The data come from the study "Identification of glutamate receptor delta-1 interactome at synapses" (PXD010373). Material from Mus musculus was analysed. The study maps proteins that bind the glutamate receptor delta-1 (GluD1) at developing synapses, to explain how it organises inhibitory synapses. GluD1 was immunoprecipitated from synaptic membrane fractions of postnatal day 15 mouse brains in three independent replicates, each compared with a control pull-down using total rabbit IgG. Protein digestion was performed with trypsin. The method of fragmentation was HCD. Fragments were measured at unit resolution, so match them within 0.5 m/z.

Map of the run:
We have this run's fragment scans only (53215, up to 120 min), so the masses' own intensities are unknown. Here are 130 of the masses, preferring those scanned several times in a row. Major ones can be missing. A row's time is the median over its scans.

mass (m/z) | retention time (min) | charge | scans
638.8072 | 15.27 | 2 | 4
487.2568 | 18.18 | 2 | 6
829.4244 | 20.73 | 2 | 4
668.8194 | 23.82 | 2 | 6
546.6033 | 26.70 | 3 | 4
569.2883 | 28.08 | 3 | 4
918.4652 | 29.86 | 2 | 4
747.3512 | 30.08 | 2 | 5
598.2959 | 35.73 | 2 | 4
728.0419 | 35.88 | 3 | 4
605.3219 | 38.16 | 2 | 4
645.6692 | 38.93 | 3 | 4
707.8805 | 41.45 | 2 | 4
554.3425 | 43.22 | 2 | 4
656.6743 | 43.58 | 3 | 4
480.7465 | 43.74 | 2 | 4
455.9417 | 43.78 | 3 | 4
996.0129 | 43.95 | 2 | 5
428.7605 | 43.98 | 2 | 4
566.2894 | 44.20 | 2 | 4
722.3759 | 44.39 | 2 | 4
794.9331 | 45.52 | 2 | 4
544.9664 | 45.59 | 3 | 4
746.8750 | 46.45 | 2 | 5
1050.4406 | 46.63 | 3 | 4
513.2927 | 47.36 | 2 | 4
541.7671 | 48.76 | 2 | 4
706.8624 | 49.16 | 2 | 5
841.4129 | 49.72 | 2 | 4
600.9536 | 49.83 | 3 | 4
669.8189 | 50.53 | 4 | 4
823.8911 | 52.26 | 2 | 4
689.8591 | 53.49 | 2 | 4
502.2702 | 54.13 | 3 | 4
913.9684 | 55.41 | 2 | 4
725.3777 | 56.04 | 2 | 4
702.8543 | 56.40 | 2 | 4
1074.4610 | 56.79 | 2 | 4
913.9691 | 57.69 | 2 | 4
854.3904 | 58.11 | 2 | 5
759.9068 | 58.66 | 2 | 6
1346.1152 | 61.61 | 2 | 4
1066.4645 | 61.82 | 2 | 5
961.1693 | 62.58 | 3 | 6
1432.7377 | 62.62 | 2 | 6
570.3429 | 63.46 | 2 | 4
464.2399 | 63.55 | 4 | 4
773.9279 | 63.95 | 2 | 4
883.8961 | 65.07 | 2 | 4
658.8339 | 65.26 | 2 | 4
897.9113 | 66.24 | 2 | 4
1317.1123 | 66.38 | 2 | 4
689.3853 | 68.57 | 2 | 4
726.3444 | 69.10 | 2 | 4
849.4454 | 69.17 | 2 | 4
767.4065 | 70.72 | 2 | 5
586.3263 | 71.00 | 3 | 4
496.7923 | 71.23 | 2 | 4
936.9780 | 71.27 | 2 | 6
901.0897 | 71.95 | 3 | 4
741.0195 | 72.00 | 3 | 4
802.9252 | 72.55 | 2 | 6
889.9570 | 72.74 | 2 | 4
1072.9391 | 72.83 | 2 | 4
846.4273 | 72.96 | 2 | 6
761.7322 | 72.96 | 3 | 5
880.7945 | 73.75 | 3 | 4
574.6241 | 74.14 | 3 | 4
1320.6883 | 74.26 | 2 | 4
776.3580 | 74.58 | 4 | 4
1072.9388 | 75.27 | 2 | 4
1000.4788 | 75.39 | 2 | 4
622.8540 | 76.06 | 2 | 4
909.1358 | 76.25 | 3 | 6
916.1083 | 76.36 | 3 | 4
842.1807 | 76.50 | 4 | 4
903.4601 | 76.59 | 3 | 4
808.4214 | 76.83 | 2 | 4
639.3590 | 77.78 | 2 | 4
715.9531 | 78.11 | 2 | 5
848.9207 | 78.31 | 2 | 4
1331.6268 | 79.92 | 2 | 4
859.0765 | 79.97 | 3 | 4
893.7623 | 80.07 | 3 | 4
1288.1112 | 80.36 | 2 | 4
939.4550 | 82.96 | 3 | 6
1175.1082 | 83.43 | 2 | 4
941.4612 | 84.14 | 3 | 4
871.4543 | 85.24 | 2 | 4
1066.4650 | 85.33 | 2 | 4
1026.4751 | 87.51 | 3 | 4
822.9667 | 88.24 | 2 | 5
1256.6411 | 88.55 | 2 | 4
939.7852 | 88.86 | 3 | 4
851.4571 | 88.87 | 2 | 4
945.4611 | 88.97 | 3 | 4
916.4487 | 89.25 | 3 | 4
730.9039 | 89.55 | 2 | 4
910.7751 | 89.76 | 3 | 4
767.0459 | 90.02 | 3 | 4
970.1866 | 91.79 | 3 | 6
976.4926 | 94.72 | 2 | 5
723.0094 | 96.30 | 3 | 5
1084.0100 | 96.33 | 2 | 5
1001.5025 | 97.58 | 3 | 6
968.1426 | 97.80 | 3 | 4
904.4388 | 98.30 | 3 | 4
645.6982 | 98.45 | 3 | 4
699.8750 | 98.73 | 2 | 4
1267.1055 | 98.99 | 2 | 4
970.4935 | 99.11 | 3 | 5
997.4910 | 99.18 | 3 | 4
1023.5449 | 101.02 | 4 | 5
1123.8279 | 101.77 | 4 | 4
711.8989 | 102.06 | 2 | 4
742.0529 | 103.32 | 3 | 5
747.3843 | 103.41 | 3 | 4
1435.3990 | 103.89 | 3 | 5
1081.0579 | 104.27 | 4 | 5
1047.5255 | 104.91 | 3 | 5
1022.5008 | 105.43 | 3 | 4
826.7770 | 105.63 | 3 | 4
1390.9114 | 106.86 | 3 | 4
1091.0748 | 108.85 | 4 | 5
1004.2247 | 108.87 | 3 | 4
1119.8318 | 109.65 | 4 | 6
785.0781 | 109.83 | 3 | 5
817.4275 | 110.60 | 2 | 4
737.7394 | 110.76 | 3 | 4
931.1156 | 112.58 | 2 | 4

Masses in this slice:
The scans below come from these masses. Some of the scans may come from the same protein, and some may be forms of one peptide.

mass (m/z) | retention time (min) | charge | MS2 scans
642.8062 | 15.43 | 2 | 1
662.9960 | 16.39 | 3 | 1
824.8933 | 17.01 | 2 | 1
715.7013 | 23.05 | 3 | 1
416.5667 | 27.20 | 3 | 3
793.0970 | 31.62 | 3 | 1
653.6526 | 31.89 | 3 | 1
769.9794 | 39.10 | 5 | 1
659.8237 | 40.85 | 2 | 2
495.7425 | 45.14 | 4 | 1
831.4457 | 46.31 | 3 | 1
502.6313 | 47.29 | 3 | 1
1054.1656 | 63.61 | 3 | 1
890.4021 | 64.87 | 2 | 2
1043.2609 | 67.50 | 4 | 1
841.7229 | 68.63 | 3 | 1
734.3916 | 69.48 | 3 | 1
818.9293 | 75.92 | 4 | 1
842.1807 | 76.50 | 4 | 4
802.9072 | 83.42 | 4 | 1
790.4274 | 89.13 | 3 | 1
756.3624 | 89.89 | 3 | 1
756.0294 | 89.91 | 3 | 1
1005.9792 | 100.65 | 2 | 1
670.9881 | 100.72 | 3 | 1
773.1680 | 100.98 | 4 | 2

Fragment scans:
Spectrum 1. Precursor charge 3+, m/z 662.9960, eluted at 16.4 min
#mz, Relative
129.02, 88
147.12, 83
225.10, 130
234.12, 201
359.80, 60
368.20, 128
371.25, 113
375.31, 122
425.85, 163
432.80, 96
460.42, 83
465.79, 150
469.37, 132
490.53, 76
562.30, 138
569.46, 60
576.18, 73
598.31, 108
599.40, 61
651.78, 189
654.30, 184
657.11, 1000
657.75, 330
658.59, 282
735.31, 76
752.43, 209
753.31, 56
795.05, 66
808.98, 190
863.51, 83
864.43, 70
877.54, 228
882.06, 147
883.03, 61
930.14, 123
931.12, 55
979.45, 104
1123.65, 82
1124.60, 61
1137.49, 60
Peaks accounted for:
129.02,y1-18
147.12,y1
225.10,b2
234.12,y2
368.20,y6^2
371.25,y3
375.31,b7^2 or b11^3
425.85,b8^2
432.80,y7^2
460.42,b9-18^2
469.37,b9^2
490.53,y8^2
562.30,b11^2
598.31,y5
657.11,p-18^3
735.31,y6
752.43,b14^2
808.98,b15^2
877.54,b16^2
882.06,y16^2
979.45,y8
1123.65,b11
1124.60,b11 M+1
1137.49,y10
Best match: SHGRTPLTSADEHNIHSK (0.99)

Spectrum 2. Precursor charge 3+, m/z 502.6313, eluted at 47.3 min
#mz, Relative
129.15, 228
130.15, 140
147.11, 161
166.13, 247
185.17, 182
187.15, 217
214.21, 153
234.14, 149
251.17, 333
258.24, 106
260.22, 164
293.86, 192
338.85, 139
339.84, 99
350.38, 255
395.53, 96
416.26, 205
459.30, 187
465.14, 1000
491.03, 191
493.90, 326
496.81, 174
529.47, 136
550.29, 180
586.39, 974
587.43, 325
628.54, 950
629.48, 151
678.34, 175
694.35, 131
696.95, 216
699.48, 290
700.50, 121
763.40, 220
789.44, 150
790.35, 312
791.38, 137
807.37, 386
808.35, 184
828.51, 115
Peaks accounted for:
147.11,y1
234.14,y6^3 or b2-17
251.17,b2
293.86,y5^2
350.38,y6^2
416.26,y3
465.14,y12^3
496.81,p-18^3
529.47,y4
550.29,b5
586.39,y5
587.43,y5 M+1
628.54,y11^2
678.34,b6
696.95,y12^2
699.48,y6
700.50,y6 M+1
807.37,b7
808.35,b7 M+1
828.51,y7
Best match: IHGLEQELGLLRK (0.99)

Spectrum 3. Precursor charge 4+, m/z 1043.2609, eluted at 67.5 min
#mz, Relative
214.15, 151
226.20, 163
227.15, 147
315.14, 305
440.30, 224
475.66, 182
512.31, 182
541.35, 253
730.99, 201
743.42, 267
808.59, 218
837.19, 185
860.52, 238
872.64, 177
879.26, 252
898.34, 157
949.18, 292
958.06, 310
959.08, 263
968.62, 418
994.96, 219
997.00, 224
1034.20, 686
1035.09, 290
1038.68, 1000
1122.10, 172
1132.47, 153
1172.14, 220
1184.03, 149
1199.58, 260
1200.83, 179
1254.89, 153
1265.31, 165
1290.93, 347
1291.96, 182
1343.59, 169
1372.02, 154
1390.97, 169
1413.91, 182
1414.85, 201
Peaks accounted for: no assignments
Best match: unknown

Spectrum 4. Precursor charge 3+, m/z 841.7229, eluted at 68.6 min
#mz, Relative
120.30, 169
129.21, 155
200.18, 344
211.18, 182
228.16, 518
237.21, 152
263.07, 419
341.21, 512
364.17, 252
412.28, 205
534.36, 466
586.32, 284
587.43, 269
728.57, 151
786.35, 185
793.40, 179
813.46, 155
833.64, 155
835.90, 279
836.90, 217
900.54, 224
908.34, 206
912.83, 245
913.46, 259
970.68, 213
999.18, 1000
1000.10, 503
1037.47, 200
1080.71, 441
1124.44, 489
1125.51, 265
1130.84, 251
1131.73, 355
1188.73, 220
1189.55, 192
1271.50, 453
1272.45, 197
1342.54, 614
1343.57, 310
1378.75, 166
Peaks accounted for:
129.21,y1-18
263.07,b2
364.17,b3
786.35,y7
835.90,p-18^3
900.54,y8
912.83,y16^2
970.68,y17^2
999.18,y18^2
1080.71,y19^2
1130.84,y20^2
1188.73,y21^2
Best match: FDTYGDGMGRYNVFNFQHIGGK (0.90)

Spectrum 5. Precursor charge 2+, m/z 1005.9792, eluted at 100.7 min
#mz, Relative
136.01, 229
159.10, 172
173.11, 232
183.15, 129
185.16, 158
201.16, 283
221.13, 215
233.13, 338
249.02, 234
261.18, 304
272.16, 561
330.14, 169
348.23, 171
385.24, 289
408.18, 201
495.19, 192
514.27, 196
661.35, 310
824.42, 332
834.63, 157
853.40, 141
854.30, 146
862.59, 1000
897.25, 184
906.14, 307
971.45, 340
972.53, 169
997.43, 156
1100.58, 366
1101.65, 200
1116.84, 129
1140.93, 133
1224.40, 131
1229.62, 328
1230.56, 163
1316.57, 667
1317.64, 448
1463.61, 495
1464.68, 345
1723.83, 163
Peaks accounted for:
136.01,Imm-Y
173.11,a2
183.15,b2-18
201.16,b2
272.16,y2
385.24,b4 or y3
514.27,y4
661.35,y5
824.42,y6
853.40,y13-18^2
862.59,y13^2
906.14,y14^2
971.45,y7
972.53,y7 M+1
1100.58,y8
1101.65,y8 M+1
1229.62,y9
1230.56,y9 M+1
1316.57,y10
1317.64,y10 M+1
1463.61,y11
1464.68,y11 M+1
1723.83,y13
Best match: SLSPYFSEEFYFEIPR (0.99)

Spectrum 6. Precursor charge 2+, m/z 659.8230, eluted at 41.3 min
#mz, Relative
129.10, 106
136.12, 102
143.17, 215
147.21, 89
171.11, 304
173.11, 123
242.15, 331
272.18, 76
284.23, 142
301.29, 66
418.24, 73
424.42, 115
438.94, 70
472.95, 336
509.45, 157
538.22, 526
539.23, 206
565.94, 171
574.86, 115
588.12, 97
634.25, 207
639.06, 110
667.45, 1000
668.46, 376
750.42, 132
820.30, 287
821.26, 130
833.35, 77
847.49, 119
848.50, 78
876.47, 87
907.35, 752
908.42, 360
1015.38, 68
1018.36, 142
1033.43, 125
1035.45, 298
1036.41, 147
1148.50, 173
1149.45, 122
Peaks accounted for:
143.17,a2
171.11,b2
284.23,b3
418.24,y3
509.45,y8-18^2
565.94,y9-18^2
574.86,y9^2
634.25,y5
820.30,y6
821.26,y6 M+1
907.35,y7
908.42,y7 M+1
1015.38,b9
1018.36,y8-17
1035.45,y8
1036.41,y8 M+1
1148.50,y9
1149.45,y9 M+1
Best match: AVLQSWTDNER (0.99)

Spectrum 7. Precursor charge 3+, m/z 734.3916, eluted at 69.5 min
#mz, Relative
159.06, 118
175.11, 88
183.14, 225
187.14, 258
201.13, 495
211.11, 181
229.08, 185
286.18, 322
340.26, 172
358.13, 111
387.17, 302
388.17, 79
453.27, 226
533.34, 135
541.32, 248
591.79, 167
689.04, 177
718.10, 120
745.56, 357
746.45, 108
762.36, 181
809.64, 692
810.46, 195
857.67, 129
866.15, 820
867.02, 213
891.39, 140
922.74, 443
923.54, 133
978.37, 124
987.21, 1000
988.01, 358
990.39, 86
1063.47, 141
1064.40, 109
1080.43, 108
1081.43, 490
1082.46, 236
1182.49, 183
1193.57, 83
Peaks accounted for:
175.11,y1
201.13,a2
211.11,b2-18
229.08,b2
340.26,b3-18
358.13,b3
387.17,y3-18
453.27,b4-18
533.34,y4
689.04,y11^2
745.56,y12^2
762.36,y6
809.64,y13^2
866.15,y14^2
891.39,y7
922.74,y15^2
987.21,y16^2
990.39,y8
1193.57,b10-18
Best match: EVELLQLRTEVETQQVMR (0.99)

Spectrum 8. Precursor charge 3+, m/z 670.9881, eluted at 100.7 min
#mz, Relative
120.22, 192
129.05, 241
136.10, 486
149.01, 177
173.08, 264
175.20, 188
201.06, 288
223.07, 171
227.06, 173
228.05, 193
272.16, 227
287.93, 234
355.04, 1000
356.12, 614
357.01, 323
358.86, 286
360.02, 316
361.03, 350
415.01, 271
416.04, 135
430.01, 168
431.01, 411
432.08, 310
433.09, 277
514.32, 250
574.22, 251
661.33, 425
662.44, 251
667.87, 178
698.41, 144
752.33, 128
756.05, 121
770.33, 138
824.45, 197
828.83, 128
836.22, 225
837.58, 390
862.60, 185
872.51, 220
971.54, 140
The same neutral mass as scan 5, in a different charge state and at about the same time. Recurring here: scan 5's b2, y2, y4, y5, y6, y7 and y13^2.
Peaks accounted for:
136.10,Imm-Y
173.08,a2
175.20,y1
201.06,b2
272.16,y2
514.32,y4
661.33,y5
824.45,y6
862.60,y13^2
971.54,y7
Best match: SLSPYFSEEFYFEIPR (0.99)

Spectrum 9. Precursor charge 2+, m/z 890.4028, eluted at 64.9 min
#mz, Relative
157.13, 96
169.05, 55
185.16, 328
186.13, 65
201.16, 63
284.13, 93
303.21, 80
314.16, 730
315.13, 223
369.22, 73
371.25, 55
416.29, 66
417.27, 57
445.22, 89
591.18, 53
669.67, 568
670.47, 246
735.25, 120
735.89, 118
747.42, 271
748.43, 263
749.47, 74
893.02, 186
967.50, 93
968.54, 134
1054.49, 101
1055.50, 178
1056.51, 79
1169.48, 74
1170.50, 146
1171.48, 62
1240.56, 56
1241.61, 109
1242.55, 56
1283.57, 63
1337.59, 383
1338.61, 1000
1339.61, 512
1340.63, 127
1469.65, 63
Peaks accounted for: no assignments
Best match: unassigned

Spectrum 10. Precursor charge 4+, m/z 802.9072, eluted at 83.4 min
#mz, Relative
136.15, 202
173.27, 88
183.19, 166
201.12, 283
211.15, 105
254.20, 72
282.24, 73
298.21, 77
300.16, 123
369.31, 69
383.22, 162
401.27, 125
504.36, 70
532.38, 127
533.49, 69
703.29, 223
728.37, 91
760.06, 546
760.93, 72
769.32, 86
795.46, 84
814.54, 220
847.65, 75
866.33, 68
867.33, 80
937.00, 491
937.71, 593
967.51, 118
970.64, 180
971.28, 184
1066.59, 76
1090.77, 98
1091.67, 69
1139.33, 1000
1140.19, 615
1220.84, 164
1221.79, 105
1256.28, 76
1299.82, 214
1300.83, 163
Peaks accounted for:
136.15,Imm-Y
173.27,a2
183.19,b2-18
201.12,b2
282.24,b3-18
300.16,b3
383.22,b4-18
401.27,b4
760.06,y21^3
769.32,b8
795.46,y6
866.33,y7
937.00,y26^3
967.51,y8
970.64,y27^3
1066.59,y9
1090.77,y20^2
1139.33,y21^2
1220.84,y22^2
1256.28,y23^2
1299.82,y24^2
Best match: EAVTPLSAYPGDESVASHFALVTAYEDIKK (0.90)

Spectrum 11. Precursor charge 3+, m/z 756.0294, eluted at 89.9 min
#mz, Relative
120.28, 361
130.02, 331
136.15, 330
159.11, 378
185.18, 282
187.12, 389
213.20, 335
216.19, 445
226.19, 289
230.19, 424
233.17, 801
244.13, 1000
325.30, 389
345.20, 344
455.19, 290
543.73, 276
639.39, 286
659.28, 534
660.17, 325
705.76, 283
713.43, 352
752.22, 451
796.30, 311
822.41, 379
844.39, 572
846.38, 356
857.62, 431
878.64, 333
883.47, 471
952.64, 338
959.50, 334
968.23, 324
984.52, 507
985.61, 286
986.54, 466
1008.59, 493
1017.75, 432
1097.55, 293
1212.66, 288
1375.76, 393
Peaks accounted for:
120.28,y1
136.15,Imm-Y
159.11,Imm-W
216.19,a2
226.19,b2-18
233.17,y2
244.13,b2
345.20,b3
455.19,b4-18
659.28,b5
713.43,y6
822.41,b6
846.38,b14-18^2
968.23,b16^2
986.54,y9
1008.59,b17-18^2
1017.75,b17^2
1097.55,y10-18
Best match: GWTQWYDLTEDGTRPQVIT (0.99)

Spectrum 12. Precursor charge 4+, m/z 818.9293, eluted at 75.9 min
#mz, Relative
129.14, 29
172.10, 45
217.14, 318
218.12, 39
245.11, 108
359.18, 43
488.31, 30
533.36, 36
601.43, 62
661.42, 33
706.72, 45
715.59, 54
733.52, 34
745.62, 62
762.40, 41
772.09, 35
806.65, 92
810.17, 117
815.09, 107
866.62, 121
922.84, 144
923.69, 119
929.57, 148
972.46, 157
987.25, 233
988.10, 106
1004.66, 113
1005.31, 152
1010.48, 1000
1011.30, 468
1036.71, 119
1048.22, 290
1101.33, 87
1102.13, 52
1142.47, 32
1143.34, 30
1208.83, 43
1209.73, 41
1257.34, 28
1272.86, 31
Against scan 7, this peptide measures about 1071.54 Da heavier. Shared peaks include that scan's y4, y6, y12^2, y15^2 and y16^2.
Peaks accounted for:
217.14,a2
245.11,b2
359.18,b3
488.31,b4
533.36,y4
601.43,b10^2
661.42,y5
715.59,b12^2
745.62,y12^2
762.40,y6
772.09,b13^2
922.84,y15^2
929.57,y23^3
972.46,y8-18 or y24^3
987.25,y16^2
1010.48,y25^3
1036.71,y17^2
1048.22,y26^3
1101.33,y18^2
1142.47,b19^2
1208.83,y20^2
1272.86,y21^2
Best match: MLNEQLQSKEVELLQLRTEVETQQVMR (0.99)

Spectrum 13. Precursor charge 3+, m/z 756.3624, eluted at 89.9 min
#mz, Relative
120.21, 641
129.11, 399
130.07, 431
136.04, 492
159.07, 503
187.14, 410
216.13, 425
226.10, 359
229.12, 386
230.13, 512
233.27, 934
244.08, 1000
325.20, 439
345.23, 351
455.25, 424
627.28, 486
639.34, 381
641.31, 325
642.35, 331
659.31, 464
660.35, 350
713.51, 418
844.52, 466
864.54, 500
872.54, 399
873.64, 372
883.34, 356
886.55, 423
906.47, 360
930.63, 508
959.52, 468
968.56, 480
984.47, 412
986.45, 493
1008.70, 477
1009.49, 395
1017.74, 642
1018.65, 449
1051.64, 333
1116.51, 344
Peaks accounted for:
120.21,y1
136.04,Imm-Y
159.07,Imm-W
216.13,a2
233.27,y2
244.08,b2
345.23,b3
659.31,b5
872.54,y8
968.56,b16^2
1116.51,y10
Best match: GWTQWYDLTEDGTRPQ[Deamidated]VIT (0.45) or GWTQWYDLTEDGTRPQVIT via the M+1 peak (0.35)

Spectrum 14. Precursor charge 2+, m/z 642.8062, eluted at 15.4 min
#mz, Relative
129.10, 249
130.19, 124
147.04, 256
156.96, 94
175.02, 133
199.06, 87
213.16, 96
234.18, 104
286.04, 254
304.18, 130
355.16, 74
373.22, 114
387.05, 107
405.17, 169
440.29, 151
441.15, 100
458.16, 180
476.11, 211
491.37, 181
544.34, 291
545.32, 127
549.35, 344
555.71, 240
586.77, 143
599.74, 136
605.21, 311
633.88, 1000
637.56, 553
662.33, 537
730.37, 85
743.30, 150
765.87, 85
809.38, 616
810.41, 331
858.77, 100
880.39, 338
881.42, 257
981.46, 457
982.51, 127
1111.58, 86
Peaks accounted for:
129.10,y1-18
147.04,y1 or a2
156.96,b2-18
175.02,b2
234.18,y2
286.04,b3-18
304.18,b3
387.05,b4-18
405.17,b4
458.16,b5-18
476.11,b5 or y4
491.37,y9^2
555.71,y10^2
599.74,y11^2
605.21,y5
633.88,p-18^2
662.33,y6
809.38,y7
810.41,y7 M+1
880.39,y8
981.46,y9
982.51,y9 M+1
Best match: SSETAFGENKSK (0.99)

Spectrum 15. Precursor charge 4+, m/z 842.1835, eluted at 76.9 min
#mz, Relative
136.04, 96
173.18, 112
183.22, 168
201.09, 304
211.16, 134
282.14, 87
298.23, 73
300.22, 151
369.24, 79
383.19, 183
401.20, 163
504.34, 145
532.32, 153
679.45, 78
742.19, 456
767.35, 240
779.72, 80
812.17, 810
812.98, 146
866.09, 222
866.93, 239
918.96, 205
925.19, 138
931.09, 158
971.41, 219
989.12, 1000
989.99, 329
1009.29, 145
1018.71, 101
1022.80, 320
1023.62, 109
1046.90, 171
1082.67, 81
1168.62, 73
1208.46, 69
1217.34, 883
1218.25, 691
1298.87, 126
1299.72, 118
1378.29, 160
Peaks accounted for:
136.04,Imm-Y
173.18,a2
183.22,b2-18
201.09,b2
282.14,b3-18
300.22,b3
383.19,b4-18
401.20,b4
679.45,y18^3
779.72,y21^3
812.17,y22^3
866.09,y23^3
918.96,y25^3
925.19,y16^2
989.12,y27^3
1009.29,y18-18^2
1022.80,y8 or y28^3
1082.67,y19^2
1168.62,y21^2
1217.34,y22^2
1298.87,y23^2
Best match: EAVTPLSAYPGDESVASHFALVTAYEDIKKR via the M+1 peak (0.90)

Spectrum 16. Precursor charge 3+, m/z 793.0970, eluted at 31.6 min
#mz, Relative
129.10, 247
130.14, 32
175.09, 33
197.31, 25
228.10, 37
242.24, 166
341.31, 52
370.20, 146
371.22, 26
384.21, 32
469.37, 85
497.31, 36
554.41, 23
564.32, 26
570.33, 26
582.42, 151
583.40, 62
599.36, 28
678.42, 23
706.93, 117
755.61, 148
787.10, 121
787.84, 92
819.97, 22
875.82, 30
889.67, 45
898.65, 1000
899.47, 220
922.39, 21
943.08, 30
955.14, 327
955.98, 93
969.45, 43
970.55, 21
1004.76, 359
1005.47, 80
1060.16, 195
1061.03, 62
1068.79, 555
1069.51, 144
Peaks accounted for:
175.09,y1
242.24,b2
370.20,b3 or y7^2
469.37,b4
554.41,a5
564.32,b5-18
582.42,b5
583.40,b5 M+1
599.36,y16^3
678.42,y12^2
755.61,b13^2
787.10,p-18^3
819.97,b14^2
898.65,y16^2
955.14,y17^2
969.45,y9
970.55,y9 M+1
1004.76,y18^2
1068.79,y19^2
Best match: LKQVIPLTEEEKTEHGVAAER (0.90)

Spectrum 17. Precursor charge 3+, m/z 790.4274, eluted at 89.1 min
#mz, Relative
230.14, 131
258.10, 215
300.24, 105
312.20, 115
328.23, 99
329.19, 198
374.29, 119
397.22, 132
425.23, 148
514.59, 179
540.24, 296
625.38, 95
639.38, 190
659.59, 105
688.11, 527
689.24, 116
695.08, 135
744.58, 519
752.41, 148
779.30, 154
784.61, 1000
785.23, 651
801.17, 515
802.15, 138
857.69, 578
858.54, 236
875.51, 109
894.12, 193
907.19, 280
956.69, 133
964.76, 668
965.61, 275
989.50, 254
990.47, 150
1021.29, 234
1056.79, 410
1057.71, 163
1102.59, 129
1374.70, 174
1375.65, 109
Peaks accounted for:
230.14,a2
258.10,b2
312.20,b3-17
329.19,b3
374.29,y3
425.23,b4-17
540.24,b5-17
625.38,b12-18^2
639.38,b6-17
659.59,y12^2
688.11,y13^2
744.58,y14^2
752.41,b7-17
784.61,p-18^3
801.17,y15^2
857.69,y16^2
875.51,y8
907.19,y17^2
964.76,y18^2
989.50,y9
990.47,y9 M+1
1021.29,y19^2
1056.79,y20^2
1102.59,y10
1374.70,y13
1375.65,y13 M+1
Best match: QEAIDVLLLGNTLNSDLADKAR (0.99)

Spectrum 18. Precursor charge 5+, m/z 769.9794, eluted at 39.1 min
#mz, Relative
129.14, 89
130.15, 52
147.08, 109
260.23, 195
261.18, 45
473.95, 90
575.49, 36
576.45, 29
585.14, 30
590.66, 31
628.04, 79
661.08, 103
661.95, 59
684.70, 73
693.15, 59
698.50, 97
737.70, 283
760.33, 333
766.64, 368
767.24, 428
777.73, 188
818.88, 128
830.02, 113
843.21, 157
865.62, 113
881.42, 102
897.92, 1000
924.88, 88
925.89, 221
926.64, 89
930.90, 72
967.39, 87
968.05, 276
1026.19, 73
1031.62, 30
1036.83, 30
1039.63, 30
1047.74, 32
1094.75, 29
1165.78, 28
Peaks accounted for:
129.14,y1-18
147.08,y1
260.23,y2
473.95,y7^2
575.49,y4
684.70,b18^3
760.33,b13^2
766.64,p-18^5
830.02,y13^2
843.21,b22^3
881.42,b23^3
924.88,b24^3
1026.19,b18^2
1047.74,y17^2
1094.75,b19^2
Best match: DVIRPSLSREEHVPHQGLHHSDNMQHAYWELK (0.90)

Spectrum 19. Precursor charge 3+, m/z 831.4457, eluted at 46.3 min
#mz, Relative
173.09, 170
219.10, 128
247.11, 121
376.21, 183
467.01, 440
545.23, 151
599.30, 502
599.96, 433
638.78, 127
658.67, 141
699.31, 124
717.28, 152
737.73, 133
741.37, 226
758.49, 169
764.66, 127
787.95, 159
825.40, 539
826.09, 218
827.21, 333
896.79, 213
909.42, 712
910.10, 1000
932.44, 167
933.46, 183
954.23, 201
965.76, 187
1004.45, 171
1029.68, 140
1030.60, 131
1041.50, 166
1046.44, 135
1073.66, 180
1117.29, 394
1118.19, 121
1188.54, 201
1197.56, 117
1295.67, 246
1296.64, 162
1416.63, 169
Peaks accounted for:
467.01,y9^2
545.23,b6-17
599.30,y12^2
825.40,p-18^3
909.42,y18^2
932.44,y9
1046.44,b22^2
1073.66,y22^2
1117.29,y23^2
1197.56,y12
1295.67,b13
Best match: QMSSGAIPPNRGVPPAPPPPAAVQR (0.90)

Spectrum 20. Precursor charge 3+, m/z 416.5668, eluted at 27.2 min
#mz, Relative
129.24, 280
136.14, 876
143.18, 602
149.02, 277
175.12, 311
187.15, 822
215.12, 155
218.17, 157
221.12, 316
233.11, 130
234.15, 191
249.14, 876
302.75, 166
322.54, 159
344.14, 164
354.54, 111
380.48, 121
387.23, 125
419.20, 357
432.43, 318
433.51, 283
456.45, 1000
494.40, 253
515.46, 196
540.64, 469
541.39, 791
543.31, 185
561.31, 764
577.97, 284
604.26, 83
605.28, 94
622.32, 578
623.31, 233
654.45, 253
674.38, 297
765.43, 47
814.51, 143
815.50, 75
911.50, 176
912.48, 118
Peaks accounted for: no assignments
Best match: not identified

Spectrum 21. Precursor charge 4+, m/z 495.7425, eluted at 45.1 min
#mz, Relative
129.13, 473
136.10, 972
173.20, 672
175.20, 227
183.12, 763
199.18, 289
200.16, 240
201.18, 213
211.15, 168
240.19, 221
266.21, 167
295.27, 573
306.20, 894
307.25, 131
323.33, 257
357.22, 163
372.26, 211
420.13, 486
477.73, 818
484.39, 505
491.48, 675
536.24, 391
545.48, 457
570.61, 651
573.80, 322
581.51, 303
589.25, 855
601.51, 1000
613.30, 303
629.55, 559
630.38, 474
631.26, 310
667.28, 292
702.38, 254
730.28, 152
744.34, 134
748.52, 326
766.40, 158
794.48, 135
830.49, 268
Peaks accounted for:
136.10,Imm-Y
175.20,y1
211.15,b2-17 or y3^2
295.27,y5^2
306.20,y2
323.33,y8^3
357.22,b3
372.26,y9^3
484.39,y8^2
491.48,p-18^4
589.25,y5
601.51,y10^2
667.28,y11^2
702.38,y6
748.52,y12^2
830.49,y7
Best match: QVEQYMSFHKLPADMR (0.99)

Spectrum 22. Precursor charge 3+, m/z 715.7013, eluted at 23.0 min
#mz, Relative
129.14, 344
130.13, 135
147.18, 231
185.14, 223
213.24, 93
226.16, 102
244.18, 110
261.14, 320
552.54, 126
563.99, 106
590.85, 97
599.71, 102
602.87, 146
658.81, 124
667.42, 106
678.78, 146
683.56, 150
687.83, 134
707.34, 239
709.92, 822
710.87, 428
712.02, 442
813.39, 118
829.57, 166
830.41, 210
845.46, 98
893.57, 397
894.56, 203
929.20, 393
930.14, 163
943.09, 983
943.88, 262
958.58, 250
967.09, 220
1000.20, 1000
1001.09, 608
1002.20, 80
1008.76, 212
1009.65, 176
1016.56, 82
Peaks accounted for:
129.14,y1-18
147.18,y1
185.14,a2
213.24,b2
244.18,y2-17
261.14,y2
552.54,y10^2
602.87,y11^2
667.42,y12^2
683.56,b7
709.92,p-18^3
813.39,y7-17
829.57,b16^2
830.41,y7
893.57,b17^2
929.20,y8
930.14,y8 M+1
943.09,b18^2
967.09,y18^2
1000.20,b19^2
1016.56,y9 or y19^2
Best match: LVGARADEETSSVGREQVNK (0.99)

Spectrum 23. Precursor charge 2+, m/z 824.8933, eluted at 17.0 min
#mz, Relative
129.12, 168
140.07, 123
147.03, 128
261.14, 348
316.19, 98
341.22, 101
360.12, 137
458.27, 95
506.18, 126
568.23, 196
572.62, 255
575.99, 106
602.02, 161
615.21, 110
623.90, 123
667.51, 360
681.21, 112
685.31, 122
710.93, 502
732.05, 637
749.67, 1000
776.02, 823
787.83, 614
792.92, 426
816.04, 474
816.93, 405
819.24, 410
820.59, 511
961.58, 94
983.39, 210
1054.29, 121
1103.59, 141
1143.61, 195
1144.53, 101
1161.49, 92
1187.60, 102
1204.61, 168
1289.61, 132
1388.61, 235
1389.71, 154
Relative to scan 22, this peptide measures about 496.31 Da lighter. Shared peaks include that scan's y1, y2 and y12^2.
Peaks accounted for:
129.12,y1-18
147.03,y1
261.14,y2
316.19,b3
360.12,y3
615.21,b6-18
667.51,y12^2
732.05,y13^2
816.04,p-18^2
819.24,b8
1103.59,y10
1143.61,b11-18
1144.53,b11-18 M+1
1161.49,b11
1187.60,y11-17
1204.61,y11
1289.61,b12
1388.61,b13
1389.71,b13 M+1
Best match: ADEETSSVGREQVNK (0.99)

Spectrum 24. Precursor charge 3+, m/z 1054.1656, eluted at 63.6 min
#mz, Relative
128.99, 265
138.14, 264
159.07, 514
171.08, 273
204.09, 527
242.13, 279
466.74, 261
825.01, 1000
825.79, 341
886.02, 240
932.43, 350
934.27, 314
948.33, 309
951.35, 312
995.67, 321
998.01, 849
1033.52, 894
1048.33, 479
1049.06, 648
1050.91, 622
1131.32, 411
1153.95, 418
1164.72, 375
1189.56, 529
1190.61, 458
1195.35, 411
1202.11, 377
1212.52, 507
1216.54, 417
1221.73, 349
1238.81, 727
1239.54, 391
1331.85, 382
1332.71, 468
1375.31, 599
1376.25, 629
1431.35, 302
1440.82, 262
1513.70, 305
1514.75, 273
Peaks accounted for:
159.07,Imm-W
171.08,b2
466.74,y8^2
825.01,y15^2
932.43,y8
948.33,b17^2
1048.33,p-18^3
1238.81,y22^2
1331.85,y23^2
1375.31,y24^2
Best match: AVLQSWTDNERLVPNDGADFPEHSSYGR (0.90)

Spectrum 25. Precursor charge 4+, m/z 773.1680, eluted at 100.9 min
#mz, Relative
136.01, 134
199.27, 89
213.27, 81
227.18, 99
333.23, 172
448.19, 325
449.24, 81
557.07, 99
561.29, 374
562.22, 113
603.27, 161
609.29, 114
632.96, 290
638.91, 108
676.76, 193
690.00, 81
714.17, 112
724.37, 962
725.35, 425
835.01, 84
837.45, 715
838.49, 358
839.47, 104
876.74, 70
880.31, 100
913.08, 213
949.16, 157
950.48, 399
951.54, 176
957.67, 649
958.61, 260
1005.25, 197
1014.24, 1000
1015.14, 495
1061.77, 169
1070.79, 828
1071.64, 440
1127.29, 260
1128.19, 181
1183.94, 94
Peaks accounted for:
136.01,Imm-Y
213.27,b2
333.23,y3
448.19,y4
449.24,y4 M+1
557.07,b16^3
561.29,y5
562.22,y5 M+1
638.91,b19^3
714.17,b21^3
724.37,y6
725.35,y6 M+1
835.01,b16^2
837.45,y7
838.49,y7 M+1
913.08,b18-18^2
949.16,b27^3 or b19-17^2
950.48,y8
951.54,y8 M+1
957.67,b19^2
1005.25,b20-18^2
1014.24,b20^2
1061.77,b21-18^2
1070.79,b21^2
1127.29,b22^2
1183.94,b23^2
Best match: VLADIRADKDQASDGLSSALLILYLDSAR (0.90)

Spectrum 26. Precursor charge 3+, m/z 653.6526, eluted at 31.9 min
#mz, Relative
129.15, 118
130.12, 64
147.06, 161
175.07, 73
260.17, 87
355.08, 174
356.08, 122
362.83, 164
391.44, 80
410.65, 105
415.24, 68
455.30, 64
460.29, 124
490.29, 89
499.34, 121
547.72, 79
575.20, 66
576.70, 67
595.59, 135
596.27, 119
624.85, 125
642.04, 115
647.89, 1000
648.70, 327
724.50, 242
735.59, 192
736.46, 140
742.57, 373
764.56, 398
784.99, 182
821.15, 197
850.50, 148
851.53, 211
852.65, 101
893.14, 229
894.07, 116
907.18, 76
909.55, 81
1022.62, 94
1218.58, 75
Peaks accounted for:
129.15,y1-18
147.06,y1 or a2
175.07,b2
260.17,y2
391.44,y3
415.24,b5-17
490.29,y4
576.70,y15^3
624.85,y17^3
647.89,p-18^3
735.59,b14^2
764.56,y13^2
784.99,b15^2
821.15,y14^2
850.50,b16^2
893.14,y16^2
907.18,b17^2
Best match: SSGSLGHRPSQEMDVMLK (0.99)

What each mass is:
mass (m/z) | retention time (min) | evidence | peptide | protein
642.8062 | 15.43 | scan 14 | SSETAFGENKSK | Azi2
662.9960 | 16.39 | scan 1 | SHGRTPLTSADEHNIHSK | Cep170
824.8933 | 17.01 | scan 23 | ADEETSSVGREQVNK | Azi2
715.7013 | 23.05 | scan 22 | LVGARADEETSSVGREQVNK | Azi2
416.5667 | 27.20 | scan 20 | no label | -
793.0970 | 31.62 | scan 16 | LKQVIPLTEEEKTEHGVAAER | Acot11
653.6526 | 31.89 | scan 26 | SSGSLGHRPSQEMDVMLK | Cep170
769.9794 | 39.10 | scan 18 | DVIRPSLSREEHVPHQGLHHSDNMQHAYWELK | Azi2
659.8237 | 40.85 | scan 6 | AVLQSWTDNER | Azi2
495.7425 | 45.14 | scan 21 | QVEQYMSFHKLPADMR | Hcn1
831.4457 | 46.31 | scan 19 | QMSSGAIPPNRGVPPAPPPPAAVQR | Hcn1
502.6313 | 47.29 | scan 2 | IHGLEQELGLLRK | Azi2
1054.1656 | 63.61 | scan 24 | AVLQSWTDNERLVPNDGADFPEHSSYGR | Azi2
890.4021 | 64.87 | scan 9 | no label | -
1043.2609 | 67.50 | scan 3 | no label | -
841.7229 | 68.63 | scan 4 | FDTYGDGMGRYNVFNFQHIGGK | Grm3
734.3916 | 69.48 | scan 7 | EVELLQLRTEVETQQVMR | Azi2
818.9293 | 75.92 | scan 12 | MLNEQLQSKEVELLQLRTEVETQQVMR | Azi2
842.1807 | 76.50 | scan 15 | EAVTPLSAYPGDESVASHFALVTAYEDIKKR via the M+1 peak | Azi2
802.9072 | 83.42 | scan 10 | EAVTPLSAYPGDESVASHFALVTAYEDIKK | Azi2
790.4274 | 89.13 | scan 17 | QEAIDVLLLGNTLNSDLADKAR | Synj1
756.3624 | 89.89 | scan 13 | GWTQWYDLTEDGTRPQ[Deamidated]VIT (only a guess) | Esyt2, if the peptide is right
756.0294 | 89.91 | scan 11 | GWTQWYDLTEDGTRPQVIT | Esyt2
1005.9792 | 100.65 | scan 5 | SLSPYFSEEFYFEIPR | Rasa2
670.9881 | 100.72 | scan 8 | SLSPYFSEEFYFEIPR | Rasa2
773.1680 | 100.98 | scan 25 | VLADIRADKDQASDGLSSALLILYLDSAR | Esyt2

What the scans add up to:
- Scans 1 and 26: 2 peptides of Centrosomal protein of 170 kDa (Cep170, Q6A065). These scans cover residues 460-477 and 1040-1057 of its 1588 residues.
- Scans 2, 6, 7, 10, 12, 14, 15, 18, 22, 23 and 24: 11 peptides of 5-azacytidine-induced protein 2 (Azi2, Q9QYP6). These scans cover residues 21-51, 73-92, 124-150, 170-182, 209-240, 327-354 and 370-381 of its 405 residues.
- Scans 11 and 25: 2 peptides of Extended synaptotagmin-2 (Esyt2, Q3TZZ7). These scans cover residues 442-470 and 827-845 of its 845 residues. Scan 13 may belong here too.
- Scans 19 and 21: 2 peptides of Potassium/sodium hyperpolarization-activated cyclic nucleotide-gated channel 1 (Hcn1, O88704). These scans cover residues 402-417 and 865-889 of its 910 residues.